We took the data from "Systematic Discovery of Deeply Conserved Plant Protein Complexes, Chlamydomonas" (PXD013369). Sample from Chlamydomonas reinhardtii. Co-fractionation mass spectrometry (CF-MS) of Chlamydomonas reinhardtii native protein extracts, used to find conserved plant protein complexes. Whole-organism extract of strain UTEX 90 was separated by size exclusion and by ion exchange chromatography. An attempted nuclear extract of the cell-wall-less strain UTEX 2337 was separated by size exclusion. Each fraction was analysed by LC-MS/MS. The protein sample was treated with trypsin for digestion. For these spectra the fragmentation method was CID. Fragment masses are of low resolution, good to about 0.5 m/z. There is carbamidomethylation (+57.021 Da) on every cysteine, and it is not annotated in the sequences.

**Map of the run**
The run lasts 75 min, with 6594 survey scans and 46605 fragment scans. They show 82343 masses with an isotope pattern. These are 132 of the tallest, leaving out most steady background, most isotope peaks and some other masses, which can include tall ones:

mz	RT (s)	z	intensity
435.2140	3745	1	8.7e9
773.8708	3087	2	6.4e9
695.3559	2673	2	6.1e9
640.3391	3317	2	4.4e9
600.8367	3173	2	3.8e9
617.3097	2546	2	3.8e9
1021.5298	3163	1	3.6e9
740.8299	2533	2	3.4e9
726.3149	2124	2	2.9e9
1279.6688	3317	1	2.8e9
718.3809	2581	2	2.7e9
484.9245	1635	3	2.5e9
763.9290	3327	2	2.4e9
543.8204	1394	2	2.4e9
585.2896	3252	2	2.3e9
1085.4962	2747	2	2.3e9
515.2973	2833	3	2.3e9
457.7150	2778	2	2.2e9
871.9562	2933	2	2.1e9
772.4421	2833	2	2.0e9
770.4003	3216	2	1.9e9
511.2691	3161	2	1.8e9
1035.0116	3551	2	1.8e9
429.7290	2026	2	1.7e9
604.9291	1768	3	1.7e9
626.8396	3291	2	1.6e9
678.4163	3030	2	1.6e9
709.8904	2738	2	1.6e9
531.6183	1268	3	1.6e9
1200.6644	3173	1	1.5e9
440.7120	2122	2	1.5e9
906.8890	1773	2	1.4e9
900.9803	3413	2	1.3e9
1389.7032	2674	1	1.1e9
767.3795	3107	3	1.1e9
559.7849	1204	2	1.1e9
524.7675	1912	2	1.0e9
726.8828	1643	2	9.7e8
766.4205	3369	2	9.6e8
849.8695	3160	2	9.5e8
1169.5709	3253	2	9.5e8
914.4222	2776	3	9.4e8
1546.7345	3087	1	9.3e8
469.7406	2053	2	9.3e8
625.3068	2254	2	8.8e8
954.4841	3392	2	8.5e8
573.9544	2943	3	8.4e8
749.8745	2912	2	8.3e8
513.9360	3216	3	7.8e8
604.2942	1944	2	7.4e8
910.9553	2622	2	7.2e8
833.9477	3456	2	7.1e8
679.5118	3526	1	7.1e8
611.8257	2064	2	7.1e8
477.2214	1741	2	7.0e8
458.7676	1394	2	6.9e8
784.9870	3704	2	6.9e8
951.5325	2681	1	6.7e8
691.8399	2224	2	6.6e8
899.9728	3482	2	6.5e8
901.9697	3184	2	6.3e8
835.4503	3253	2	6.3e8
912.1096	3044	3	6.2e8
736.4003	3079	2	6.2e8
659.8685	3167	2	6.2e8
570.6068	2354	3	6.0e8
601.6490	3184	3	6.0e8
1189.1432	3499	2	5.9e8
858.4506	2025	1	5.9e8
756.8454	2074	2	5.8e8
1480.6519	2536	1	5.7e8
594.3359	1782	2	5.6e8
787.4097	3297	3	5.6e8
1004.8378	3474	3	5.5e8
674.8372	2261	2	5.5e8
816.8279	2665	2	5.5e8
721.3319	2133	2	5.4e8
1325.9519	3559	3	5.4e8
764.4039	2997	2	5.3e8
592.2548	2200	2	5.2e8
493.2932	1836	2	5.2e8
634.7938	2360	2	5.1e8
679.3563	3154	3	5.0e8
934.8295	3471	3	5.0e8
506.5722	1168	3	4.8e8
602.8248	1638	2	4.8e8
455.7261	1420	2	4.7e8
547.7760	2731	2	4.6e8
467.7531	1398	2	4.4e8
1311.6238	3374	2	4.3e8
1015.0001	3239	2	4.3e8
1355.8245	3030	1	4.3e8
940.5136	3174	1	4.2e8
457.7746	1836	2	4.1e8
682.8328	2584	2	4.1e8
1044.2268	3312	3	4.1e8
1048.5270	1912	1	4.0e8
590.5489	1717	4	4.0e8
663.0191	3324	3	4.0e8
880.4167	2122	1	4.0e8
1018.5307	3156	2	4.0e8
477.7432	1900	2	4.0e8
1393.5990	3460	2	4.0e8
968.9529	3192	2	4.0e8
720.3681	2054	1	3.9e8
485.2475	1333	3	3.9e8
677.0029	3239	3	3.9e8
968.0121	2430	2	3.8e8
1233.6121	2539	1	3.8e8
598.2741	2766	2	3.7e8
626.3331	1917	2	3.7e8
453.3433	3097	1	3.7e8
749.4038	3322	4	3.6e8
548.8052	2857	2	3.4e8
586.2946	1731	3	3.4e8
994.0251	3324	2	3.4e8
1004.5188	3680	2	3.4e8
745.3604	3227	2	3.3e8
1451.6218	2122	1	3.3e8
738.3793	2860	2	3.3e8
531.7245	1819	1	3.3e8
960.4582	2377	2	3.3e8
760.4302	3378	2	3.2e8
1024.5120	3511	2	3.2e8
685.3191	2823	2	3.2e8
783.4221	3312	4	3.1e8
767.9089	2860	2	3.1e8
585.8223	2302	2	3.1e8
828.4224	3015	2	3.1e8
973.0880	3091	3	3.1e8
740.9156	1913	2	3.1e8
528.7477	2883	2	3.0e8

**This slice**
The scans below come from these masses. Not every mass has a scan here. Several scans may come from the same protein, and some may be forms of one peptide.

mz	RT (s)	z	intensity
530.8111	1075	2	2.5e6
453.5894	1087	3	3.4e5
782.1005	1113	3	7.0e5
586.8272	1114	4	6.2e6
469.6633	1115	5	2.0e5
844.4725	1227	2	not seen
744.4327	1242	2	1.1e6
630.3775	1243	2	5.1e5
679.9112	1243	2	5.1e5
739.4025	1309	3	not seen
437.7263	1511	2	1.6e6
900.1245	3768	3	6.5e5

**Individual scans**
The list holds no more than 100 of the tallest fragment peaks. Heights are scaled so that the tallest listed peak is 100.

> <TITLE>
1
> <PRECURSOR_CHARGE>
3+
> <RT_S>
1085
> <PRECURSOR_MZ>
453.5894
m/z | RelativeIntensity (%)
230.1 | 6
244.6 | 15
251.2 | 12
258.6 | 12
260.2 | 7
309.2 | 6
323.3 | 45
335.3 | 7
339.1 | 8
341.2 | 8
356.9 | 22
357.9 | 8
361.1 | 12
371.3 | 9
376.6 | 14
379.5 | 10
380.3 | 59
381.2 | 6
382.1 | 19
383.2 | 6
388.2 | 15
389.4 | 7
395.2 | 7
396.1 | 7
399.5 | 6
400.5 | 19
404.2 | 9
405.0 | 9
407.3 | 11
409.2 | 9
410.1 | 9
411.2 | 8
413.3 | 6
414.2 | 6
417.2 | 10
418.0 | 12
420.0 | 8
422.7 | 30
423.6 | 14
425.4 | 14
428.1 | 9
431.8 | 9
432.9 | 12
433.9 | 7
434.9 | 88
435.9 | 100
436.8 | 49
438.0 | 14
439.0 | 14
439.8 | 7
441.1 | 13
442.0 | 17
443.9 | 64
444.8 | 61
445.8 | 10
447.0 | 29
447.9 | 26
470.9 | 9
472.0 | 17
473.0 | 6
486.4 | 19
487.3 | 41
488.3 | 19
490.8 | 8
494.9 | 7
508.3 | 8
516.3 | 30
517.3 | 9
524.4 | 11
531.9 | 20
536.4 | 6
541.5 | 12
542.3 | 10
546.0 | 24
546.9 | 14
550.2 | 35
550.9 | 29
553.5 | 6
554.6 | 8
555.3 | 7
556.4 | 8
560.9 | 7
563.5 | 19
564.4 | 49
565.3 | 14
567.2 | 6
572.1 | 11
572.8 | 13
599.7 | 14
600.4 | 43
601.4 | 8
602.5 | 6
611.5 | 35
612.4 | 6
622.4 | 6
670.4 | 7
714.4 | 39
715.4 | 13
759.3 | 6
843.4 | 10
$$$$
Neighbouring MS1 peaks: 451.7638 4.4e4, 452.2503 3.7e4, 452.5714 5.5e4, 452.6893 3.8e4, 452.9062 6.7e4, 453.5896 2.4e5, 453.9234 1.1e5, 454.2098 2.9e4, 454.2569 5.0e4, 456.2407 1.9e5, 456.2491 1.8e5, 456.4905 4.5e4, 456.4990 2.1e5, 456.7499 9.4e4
Fragment annotation:
- y2 +IK, 260.2
- y3 +Q, 388.2
- y4 +V, 487.3
- y5 +I, 600.4
- y6 +N, 714.4
- y7 +E, 843.4
- y8^2 +H, 490.8
- y10^2 +LQ, 611.5
- b2 +HL, 251.2
- b4 +QH, 516.3
- b5^2 +E, 323.3
- b6 +N, 759.3
- b6^2, 380.3
- b8^2 +IV, 486.4
- b9^2 +Q, 550.2
- b4 isotope, 517.3
- y5 isotope, 601.4
- y6 isotope, 715.4
First choice: HLQHENIVQIK 0.99
From: Mitogen-activated protein kinase (CrMPK2, Q9FXT7)

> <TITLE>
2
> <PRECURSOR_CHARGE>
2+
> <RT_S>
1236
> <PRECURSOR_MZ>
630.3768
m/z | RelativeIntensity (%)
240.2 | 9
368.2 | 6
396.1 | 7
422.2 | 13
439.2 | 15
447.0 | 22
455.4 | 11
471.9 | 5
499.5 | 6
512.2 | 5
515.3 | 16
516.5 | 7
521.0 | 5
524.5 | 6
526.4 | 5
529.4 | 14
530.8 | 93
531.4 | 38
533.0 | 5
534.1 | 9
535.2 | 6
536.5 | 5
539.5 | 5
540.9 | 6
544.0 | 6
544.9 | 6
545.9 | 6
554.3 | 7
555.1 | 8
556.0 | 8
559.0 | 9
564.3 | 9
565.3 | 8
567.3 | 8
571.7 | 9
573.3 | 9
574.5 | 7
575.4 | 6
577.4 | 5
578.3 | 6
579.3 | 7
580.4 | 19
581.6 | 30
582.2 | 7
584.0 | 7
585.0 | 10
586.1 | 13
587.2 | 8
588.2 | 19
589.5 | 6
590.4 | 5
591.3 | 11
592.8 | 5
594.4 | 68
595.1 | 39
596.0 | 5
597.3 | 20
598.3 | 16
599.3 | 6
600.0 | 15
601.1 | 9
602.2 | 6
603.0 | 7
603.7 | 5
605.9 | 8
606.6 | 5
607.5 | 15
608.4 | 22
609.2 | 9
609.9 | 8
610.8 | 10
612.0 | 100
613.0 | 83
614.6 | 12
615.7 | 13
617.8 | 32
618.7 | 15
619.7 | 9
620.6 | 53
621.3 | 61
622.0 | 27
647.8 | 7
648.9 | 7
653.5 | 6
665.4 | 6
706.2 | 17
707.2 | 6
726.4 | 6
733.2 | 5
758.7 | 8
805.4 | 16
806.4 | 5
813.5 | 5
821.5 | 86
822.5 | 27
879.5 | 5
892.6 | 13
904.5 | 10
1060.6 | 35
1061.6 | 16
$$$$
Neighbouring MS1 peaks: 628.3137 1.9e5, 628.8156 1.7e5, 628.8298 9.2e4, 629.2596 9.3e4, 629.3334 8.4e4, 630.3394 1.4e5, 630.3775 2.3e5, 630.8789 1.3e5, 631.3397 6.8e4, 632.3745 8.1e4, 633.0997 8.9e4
Fragment annotation:
- y7, 653.5
- y9 +PA, 821.5
- y10 +A, 892.6
- y10^2, 447.0
- y12 +PA, 1060.6
- y12^2, 530.8
- y13^2 +K, 595.1
- b4, 368.2
- b5 +A, 439.2
- b7 +PA, 607.5
- b5-NH3, 422.2
- precursor-H2O^2, 621.3
- y9 isotope, 822.5
- y12 isotope, 1061.6
First choice: AKPAAPAPAPVAAK 0.99
From: Uncharacterized protein (CHLRE_11g478800v5, A0A2K3D8I4)

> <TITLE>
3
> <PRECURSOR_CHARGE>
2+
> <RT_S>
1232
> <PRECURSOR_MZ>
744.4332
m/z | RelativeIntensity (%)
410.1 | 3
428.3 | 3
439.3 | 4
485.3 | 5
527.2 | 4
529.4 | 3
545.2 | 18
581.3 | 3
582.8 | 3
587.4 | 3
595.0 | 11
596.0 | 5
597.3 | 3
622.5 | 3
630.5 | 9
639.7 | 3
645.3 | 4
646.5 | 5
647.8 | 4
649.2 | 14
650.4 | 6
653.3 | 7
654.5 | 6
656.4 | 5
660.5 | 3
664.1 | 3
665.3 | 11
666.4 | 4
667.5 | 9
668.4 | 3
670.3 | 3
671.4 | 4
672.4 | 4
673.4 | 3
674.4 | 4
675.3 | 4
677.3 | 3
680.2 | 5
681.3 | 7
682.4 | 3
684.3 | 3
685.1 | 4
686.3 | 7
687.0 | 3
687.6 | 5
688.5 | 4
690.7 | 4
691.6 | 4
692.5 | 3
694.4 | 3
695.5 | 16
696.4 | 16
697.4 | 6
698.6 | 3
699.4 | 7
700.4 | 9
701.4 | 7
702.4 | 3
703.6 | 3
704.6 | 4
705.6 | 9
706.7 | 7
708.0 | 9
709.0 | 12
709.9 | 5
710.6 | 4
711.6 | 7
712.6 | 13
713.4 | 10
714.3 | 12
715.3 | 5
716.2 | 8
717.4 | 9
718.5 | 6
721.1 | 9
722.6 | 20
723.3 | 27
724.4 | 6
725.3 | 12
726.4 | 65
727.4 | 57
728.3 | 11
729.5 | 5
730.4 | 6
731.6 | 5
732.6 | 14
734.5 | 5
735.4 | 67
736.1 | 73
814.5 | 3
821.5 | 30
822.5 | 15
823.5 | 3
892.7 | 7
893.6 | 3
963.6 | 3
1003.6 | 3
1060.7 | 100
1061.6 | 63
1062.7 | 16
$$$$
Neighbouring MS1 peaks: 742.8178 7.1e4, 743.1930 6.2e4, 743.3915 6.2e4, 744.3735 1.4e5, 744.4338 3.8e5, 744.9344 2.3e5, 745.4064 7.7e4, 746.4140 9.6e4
Against scan 2, this peptide measures about 228.11 Da heavier. The two peak together, so the shorter may have broken off the longer in the ion source. The peaks in common include that scan's y7, y9, y12 and y13^2. Moved by the same mass: scan 2's b5 to 667.5 (b7 here).
Fragment annotation:
- y5, 485.3
- y7 +PA, 653.3
- y9 +PA, 821.5
- y11 +AA, 963.6
- y12 +P, 1060.7
- y13^2 +K, 595.0
- y14^2 +A, 630.5
- b4, 428.3
- b7 +PAA, 667.5
- b11, 1003.6
- b7-H2O, 649.2
- precursor-H2O^2, 735.4
- b7 isotope, 668.4
- y9 isotope, 822.5
- y12 isotope, 1061.6
First choice: EVAKPAAPAPAPVAAK 0.99
From: Uncharacterized protein (CHLRE_11g478800v5, A0A2K3D8I4)

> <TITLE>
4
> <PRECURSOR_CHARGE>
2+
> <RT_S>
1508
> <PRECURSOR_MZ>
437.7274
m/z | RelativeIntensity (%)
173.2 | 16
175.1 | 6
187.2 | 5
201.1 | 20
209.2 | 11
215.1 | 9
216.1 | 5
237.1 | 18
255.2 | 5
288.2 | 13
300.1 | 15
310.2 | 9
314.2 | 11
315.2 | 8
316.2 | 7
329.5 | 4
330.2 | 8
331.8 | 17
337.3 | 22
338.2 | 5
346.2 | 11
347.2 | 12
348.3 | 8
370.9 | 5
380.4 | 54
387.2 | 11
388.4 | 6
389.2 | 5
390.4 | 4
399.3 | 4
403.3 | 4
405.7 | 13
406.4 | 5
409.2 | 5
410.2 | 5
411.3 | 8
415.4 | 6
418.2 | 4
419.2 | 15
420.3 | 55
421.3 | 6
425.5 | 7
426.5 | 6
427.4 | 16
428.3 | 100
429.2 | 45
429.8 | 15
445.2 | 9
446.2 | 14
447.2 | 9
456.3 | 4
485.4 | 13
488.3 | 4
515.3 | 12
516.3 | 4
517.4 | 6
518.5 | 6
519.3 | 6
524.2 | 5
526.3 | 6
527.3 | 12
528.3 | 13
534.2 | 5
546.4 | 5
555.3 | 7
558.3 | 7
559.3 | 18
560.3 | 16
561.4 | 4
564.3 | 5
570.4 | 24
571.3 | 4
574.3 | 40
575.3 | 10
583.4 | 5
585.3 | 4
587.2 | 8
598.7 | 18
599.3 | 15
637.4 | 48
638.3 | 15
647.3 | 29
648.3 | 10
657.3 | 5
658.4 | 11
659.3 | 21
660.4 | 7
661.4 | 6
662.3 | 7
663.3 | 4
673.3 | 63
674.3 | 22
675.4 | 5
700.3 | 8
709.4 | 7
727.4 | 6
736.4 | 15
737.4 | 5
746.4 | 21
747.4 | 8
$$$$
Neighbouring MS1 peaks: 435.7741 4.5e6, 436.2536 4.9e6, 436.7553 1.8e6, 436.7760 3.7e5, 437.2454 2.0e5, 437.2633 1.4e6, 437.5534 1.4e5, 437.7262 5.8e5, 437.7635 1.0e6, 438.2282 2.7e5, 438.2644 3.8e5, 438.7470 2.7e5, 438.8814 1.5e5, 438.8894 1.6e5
Fragment annotation: no ion series assigned
First choice: not identified

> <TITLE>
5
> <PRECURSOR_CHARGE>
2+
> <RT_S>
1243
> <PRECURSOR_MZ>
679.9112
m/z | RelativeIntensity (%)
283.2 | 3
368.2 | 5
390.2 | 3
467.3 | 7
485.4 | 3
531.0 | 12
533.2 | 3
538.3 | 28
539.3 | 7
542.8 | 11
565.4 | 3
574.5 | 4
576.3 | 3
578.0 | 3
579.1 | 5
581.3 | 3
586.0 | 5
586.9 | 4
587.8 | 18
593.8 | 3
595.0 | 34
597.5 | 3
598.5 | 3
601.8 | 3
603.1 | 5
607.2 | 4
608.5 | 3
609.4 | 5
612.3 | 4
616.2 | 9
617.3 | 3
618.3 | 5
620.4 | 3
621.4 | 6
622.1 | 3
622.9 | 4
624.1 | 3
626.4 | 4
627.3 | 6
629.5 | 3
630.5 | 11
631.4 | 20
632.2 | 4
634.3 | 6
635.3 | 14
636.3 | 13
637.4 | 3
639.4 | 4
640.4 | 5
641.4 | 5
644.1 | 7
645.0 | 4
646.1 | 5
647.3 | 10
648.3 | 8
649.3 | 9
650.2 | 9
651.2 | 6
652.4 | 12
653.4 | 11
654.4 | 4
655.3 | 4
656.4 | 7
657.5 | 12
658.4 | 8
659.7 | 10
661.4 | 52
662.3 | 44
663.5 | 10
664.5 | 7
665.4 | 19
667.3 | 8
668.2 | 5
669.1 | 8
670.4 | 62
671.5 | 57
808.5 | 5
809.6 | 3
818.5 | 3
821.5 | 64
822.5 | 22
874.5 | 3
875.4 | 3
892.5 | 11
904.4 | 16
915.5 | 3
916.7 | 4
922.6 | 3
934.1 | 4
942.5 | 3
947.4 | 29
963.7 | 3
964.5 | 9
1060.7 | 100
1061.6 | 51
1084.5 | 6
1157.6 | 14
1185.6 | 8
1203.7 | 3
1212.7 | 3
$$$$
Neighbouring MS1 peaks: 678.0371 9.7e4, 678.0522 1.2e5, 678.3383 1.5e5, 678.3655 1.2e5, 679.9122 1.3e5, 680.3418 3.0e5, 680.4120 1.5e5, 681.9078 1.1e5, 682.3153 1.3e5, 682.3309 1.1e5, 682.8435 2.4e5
Against scan 2, this peptide measures about 99.07 Da heavier. The two peak together, so the shorter may have broken off the longer in the ion source. The peaks in common include that scan's y7, y9, y10, y12, y12^2 and y13^2. Shifted by that mass: scan 2's b5 to 538.3 (b6 here).
Fragment annotation:
- y5, 485.4
- y7 +PA, 653.4
- y9 +PA, 821.5
- y10 +A, 892.5
- y11 +A, 963.7
- y12 +P, 1060.7
- y12^2, 531.0
- y13^2 +K, 595.0
- y14^2 +A, 630.5
- b6, 538.3
- b7 +P, 635.3
- b10 +APA, 874.5
- b14, 1212.7
- b7-NH3, 618.3
- a4, 368.2
- y7 isotope, 654.4
- y9 isotope, 822.5
- y12 isotope, 1061.6
First choice: VAKPAAPAPAPVAAK 0.99
From: Uncharacterized protein (CHLRE_11g478800v5, A0A2K3D8I4)

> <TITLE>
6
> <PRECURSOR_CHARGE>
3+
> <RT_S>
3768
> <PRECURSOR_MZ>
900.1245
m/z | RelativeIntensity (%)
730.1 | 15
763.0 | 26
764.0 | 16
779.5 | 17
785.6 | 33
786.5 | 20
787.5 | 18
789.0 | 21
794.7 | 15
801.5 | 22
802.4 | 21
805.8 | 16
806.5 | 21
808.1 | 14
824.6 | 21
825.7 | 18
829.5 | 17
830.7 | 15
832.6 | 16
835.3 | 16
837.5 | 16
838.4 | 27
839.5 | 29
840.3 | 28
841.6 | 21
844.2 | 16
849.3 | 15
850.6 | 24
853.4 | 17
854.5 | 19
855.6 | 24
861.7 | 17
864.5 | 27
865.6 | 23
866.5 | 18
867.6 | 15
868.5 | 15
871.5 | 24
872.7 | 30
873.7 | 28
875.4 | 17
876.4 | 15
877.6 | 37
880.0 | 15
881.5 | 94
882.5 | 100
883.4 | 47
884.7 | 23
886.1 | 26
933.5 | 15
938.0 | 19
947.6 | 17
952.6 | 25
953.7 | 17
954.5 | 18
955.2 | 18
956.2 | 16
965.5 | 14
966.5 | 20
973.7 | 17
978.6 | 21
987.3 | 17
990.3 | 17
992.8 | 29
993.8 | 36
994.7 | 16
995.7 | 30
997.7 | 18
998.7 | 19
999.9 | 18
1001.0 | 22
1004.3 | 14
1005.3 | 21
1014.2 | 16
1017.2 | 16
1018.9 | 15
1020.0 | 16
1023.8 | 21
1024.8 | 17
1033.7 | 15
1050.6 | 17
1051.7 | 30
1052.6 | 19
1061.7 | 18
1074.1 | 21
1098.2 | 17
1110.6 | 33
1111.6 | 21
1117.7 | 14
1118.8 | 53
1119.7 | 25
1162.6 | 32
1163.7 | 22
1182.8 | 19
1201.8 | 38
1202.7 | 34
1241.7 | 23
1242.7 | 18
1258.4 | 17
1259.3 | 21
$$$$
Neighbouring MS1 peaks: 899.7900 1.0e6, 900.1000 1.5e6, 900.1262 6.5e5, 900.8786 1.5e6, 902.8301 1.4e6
Fragment annotation:
- y6, 779.5
- y8 +TD, 995.7
- y9 +D, 1110.6
- y10 +M, 1241.7
- y18^2, 1118.8
- y19^2 +K, 1182.8
- b7, 853.4
- b8 +V, 952.6
- b9 +V, 1051.7
- b13^2, 794.7
- b8 isotope, 953.7
- b9 isotope, 1052.6
- y9 isotope, 1111.6
- y10 isotope, 1242.7
First choice: DAFKDLYVVYELMDTDLHQIIR as its M+1 isotope 0.45
From: Mitogen-activated protein kinase (CrMPK2, Q9FXT7), if the peptide is right

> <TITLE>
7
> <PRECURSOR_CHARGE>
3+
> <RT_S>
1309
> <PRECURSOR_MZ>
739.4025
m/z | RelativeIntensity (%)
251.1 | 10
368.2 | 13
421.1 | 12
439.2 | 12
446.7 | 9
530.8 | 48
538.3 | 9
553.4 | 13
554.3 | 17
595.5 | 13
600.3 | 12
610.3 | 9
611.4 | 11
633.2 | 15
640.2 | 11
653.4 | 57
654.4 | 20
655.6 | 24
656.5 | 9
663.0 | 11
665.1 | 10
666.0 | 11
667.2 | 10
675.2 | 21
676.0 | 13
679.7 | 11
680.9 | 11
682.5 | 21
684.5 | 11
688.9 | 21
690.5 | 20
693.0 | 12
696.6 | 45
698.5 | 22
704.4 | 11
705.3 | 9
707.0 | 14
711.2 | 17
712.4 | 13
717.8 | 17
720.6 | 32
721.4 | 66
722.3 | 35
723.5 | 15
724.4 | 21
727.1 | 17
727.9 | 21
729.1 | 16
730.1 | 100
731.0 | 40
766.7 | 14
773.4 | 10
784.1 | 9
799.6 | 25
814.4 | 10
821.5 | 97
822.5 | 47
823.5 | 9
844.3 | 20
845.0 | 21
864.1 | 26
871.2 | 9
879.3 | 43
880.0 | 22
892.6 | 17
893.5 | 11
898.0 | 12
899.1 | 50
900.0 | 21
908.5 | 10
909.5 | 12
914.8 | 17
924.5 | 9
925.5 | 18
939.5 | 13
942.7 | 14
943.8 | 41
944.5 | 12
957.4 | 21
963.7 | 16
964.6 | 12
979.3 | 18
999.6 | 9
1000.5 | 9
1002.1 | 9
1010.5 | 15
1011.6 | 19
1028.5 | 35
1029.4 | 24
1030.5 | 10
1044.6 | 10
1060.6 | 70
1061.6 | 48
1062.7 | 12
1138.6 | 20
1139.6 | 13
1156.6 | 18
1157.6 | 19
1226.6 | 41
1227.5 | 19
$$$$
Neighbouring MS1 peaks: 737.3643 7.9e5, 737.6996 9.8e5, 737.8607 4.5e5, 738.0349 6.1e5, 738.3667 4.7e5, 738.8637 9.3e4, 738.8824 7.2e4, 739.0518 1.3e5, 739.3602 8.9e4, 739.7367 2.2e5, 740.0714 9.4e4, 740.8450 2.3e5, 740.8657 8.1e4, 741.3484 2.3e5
Against scan 3, this peptide measures about 728.33 Da heavier. Recurring here: that scan's y7, y9 and y12. Moved by the same mass: scan 3's b4 to 1156.6 (b11 here).
Fragment annotation:
- y7, 653.4
- y8 +A, 724.4
- y9 +P, 821.5
- y10 +A, 892.6
- y12 +PA, 1060.6
- y12^2, 530.8
- y19^2, 908.5
- y20^2 +A, 943.8
- y22^3 +EA, 696.6
- b6, 600.3
- b9 +EEV, 957.4
- b10 +A, 1028.5
- b11 +K, 1156.6
- b13^2 +PA, 663.0
- b14^2 +A, 698.5
- y6-H2O, 538.3
- b10-H2O, 1010.5
- a10 or b21^2, 1000.5
- y7 isotope, 654.4
- y9 isotope, 822.5
- y10 isotope, 893.5
- b10 isotope, 1029.4
- y12 isotope, 1061.6
First choice: EEAAKAEEVAKPAAPAPAPVAAK 0.99
From: Uncharacterized protein (CHLRE_11g478800v5, A0A2K3D8I4)

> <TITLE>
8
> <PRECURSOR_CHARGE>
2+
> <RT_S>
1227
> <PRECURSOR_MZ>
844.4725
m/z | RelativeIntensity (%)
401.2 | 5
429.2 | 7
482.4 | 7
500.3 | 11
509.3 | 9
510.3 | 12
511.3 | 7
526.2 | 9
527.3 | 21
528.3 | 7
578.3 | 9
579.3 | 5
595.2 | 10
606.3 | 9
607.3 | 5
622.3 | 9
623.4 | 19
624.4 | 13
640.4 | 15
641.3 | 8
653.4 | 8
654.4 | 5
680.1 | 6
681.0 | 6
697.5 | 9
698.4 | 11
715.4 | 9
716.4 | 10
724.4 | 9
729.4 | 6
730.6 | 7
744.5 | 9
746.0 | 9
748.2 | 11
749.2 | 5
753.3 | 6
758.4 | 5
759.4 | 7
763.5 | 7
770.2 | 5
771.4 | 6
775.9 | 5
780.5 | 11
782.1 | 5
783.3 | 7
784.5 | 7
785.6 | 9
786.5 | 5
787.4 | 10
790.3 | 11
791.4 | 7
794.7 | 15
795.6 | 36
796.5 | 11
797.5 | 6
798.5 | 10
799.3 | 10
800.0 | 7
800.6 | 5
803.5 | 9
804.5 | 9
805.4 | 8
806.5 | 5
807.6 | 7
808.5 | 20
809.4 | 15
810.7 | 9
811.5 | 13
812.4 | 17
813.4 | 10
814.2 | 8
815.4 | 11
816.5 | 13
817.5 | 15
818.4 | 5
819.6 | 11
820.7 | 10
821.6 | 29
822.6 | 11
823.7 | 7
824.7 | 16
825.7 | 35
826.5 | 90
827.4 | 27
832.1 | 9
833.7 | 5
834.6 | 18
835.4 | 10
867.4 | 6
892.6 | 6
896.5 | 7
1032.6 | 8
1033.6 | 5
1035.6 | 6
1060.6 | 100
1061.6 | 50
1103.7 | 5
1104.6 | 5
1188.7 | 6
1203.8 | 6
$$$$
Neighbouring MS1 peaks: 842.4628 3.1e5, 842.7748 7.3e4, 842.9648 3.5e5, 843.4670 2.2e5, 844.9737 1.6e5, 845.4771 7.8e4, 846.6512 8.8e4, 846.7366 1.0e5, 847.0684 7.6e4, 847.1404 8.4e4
Relative to scan 3, this peptide measures about 200.08 Da heavier. Recurring here: that scan's y7, y9, y12 and y13^2. Shifted by that mass: scan 3's b7 to 867.4 (b9 here), b11 to 1203.8 (b13 here).
Fragment annotation:
- y7, 653.4
- y8 +A, 724.4
- y9 +P, 821.6
- y10 +A, 892.6
- y12 +PA, 1060.6
- y13 +K, 1188.7
- y13^2, 595.2
- y16^2 +EVA, 744.5
- b4, 429.2
- b5 +A, 500.3
- b9, 867.4
- b11 +PA, 1035.6
- b13 +PA, 1203.8
- a7, 697.5
- y9 isotope, 822.6
- y12 isotope, 1061.6
First choice: AEEVAKPAAPAPAPVAAK 0.99
From: Uncharacterized protein (CHLRE_11g478800v5, A0A2K3D8I4)

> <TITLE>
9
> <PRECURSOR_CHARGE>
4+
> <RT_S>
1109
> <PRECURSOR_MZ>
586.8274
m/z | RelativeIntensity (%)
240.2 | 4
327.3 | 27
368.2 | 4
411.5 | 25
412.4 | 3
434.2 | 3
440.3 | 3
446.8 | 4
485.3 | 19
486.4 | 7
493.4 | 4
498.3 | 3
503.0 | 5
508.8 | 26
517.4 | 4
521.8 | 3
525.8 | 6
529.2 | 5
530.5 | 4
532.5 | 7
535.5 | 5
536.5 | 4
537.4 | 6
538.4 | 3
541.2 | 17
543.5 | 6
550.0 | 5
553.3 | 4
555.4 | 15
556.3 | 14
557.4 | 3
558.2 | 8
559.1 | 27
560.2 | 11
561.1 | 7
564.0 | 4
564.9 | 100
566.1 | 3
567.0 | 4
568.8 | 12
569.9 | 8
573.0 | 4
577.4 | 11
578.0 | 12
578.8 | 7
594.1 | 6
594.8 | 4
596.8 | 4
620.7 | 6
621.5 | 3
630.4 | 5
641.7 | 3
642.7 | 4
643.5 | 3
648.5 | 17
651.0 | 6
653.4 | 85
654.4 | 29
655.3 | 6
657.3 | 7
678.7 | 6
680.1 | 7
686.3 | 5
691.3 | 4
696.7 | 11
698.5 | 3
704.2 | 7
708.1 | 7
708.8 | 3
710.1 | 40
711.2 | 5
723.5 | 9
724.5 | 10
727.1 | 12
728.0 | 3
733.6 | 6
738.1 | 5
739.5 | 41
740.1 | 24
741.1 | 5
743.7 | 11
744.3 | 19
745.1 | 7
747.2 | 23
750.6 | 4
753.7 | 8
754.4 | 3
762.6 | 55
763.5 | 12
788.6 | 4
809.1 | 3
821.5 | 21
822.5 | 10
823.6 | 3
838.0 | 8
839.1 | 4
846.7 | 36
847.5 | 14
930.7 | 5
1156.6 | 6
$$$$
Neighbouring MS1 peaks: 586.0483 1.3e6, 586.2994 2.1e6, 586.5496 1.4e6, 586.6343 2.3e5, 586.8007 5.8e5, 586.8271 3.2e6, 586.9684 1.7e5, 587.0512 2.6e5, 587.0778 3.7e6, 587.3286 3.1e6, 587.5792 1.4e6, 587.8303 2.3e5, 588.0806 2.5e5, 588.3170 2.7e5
Compared with scan 7, this peptide measures about 128.09 Da heavier. Shared peaks include scan 7's y7, y8, y9 and y22^3. Moved by the same mass, divided by the ion's charge: scan 7's b10 to 1156.6 (b11 here), b13^2 to 727.1 (b14^2 here), b14^2 to 762.6 (b15^2 here).
Fragment annotation:
- y5, 485.3
- y7 +PA, 653.4
- y7^2, 327.3
- y8 +A, 724.5
- y9 +P, 821.5
- y9^2, 411.5
- y16^2, 744.3
- y17^2 +E, 809.1
- y22^3, 696.7
- y23^3 +E, 739.5
- b5, 529.2
- b6 +K, 657.3
- b11, 1156.6
- b14^2 +KPA, 727.1
- b15^2 +A, 762.6
- b15^3, 508.8
- b16^3 +P, 541.2
- b17^2 +A, 846.7
- b17^3, 564.9
- b22^3, 710.1
- b2-H2O, 240.2
- y5 isotope, 486.4
- y7 isotope, 654.4
- y9 isotope, 822.5
First choice: KEEAAKAEEVAKPAAPAPAPVAAK 0.99
From: Uncharacterized protein (CHLRE_11g478800v5, A0A2K3D8I4)

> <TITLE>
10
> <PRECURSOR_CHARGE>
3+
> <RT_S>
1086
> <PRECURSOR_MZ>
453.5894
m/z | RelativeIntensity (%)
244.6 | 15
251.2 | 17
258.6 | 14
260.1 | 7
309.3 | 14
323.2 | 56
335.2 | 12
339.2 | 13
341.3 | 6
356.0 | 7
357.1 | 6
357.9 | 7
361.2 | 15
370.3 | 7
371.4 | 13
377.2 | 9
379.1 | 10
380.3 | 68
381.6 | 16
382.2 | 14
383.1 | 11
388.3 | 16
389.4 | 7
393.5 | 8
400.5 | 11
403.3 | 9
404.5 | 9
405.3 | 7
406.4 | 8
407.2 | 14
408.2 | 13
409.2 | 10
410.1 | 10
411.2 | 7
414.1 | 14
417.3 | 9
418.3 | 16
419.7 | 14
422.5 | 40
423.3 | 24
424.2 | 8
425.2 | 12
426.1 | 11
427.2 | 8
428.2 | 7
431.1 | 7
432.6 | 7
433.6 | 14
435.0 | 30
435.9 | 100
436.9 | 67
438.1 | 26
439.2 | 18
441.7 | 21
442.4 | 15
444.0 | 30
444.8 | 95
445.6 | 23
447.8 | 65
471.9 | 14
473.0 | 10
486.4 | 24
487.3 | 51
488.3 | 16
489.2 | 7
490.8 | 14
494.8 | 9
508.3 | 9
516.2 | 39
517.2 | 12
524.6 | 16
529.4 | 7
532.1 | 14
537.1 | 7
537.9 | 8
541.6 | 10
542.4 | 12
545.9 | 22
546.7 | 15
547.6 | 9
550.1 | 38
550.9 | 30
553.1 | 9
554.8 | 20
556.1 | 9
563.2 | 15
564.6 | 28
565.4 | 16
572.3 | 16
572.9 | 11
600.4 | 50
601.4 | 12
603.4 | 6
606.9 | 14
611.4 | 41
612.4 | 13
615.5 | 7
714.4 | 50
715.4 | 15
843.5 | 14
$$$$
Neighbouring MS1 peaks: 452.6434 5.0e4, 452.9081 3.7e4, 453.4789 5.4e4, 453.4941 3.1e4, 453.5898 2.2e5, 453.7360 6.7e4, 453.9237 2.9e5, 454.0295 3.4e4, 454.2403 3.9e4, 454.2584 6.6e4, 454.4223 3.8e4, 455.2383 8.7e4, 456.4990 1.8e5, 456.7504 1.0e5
The same precursor as scan 1 and at about the same time. Shared peaks include that scan's y2, y3, y4, y5, y6, y7, y8^2 and y10^2.
Fragment annotation:
- y2 +IK, 260.1
- y3 +Q, 388.3
- y4 +V, 487.3
- y5 +I, 600.4
- y6 +N, 714.4
- y6^2, 357.9
- y7 +E, 843.5
- y7^2, 422.5
- y8^2 +H, 490.8
- y9^2 +Q, 554.8
- y10^2 +L, 611.4
- b2 +HL, 251.2
- b3 +Q, 379.1
- b4 +H, 516.2
- b5^2 +E, 323.2
- b6^2 +N, 380.3
- b8^2 +IV, 486.4
- b9^2 +Q, 550.1
- b10^2 +I, 606.9
- precursor-H2O^3, 447.8
- y4 isotope, 488.3
- b4 isotope, 517.2
- y5 isotope, 601.4
- y6 isotope, 715.4
First choice: HLQHENIVQIK 0.99
From: Mitogen-activated protein kinase (CrMPK2, Q9FXT7)

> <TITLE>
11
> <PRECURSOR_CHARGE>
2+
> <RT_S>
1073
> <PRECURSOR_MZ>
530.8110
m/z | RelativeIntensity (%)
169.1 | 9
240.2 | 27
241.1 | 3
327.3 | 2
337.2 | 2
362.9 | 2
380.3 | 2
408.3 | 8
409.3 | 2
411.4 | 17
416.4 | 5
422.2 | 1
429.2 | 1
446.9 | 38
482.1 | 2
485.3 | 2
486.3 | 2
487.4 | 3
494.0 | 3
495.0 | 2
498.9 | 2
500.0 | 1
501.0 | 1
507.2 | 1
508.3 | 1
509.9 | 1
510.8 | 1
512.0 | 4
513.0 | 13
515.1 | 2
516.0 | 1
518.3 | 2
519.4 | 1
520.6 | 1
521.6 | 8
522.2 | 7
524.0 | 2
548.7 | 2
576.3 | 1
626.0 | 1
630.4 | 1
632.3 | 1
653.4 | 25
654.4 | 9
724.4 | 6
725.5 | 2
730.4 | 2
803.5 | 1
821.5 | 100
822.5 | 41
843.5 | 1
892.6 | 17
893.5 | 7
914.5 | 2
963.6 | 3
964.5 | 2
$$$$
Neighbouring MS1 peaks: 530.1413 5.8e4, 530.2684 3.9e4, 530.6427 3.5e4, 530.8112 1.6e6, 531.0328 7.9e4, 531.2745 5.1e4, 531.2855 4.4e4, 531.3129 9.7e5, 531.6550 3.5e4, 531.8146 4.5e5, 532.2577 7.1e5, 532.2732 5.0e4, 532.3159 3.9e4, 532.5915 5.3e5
Compared with scan 2, the neutral mass is about 199.13 Da lighter. Recurring here: scan 2's y7, y9, y10 and y10^2. Moved by the same mass: scan 2's b4 to 169.1 (b2 here), b5 to 240.2 (b3 here), b7 to 408.3 (b5 here).
Fragment annotation:
- y5, 485.3
- y7 +PA, 653.4
- y7^2, 327.3
- y8 +A, 724.4
- y8^2, 362.9
- y9 +P, 821.5
- y9^2, 411.4
- y10 +A, 892.6
- y10^2, 446.9
- y11 +A, 963.6
- b2 +PA, 169.1
- b3 +A, 240.2
- b4 +P, 337.2
- b5 +A, 408.3
- b6-H2O, 487.4
- precursor-H2O^2, 521.6
- b5 isotope, 409.3
- y7 isotope, 654.4
- y8 isotope, 725.5
- y9 isotope, 822.5
- y10 isotope, 893.5
- y11 isotope, 964.5
First choice: PAAPAPAPVAAK 0.99
From: Uncharacterized protein (CHLRE_11g478800v5, A0A2K3D8I4)

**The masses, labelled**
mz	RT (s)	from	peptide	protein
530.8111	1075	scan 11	PAAPAPAPVAAK	Uncharacterized protein (A0A2K3D8I4)
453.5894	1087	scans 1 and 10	HLQHENIVQIK	CrMPK2
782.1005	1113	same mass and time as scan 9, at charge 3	KEEAAKAEEVAKPAAPAPAPVAAK	Uncharacterized protein (A0A2K3D8I4)
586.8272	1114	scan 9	KEEAAKAEEVAKPAAPAPAPVAAK	Uncharacterized protein (A0A2K3D8I4)
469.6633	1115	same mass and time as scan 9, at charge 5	KEEAAKAEEVAKPAAPAPAPVAAK	Uncharacterized protein (A0A2K3D8I4)
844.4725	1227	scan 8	AEEVAKPAAPAPAPVAAK	Uncharacterized protein (A0A2K3D8I4)
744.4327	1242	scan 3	EVAKPAAPAPAPVAAK	Uncharacterized protein (A0A2K3D8I4)
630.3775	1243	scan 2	AKPAAPAPAPVAAK	Uncharacterized protein (A0A2K3D8I4)
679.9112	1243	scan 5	VAKPAAPAPAPVAAK	Uncharacterized protein (A0A2K3D8I4)
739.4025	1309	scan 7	EEAAKAEEVAKPAAPAPAPVAAK	Uncharacterized protein (A0A2K3D8I4)
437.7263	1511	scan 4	unlabelled	-
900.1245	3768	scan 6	DAFKDLYVVYELMDTDLHQIIR as its M+1 isotope (only a guess)	CrMPK2, if the peptide is right

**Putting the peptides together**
- Scans 2, 3, 5, 7, 8, 9 and 11: 7 peptides of Uncharacterized protein (CHLRE_11g478800v5, A0A2K3D8I4). These scans cover residues 629-652 of its 678 residues.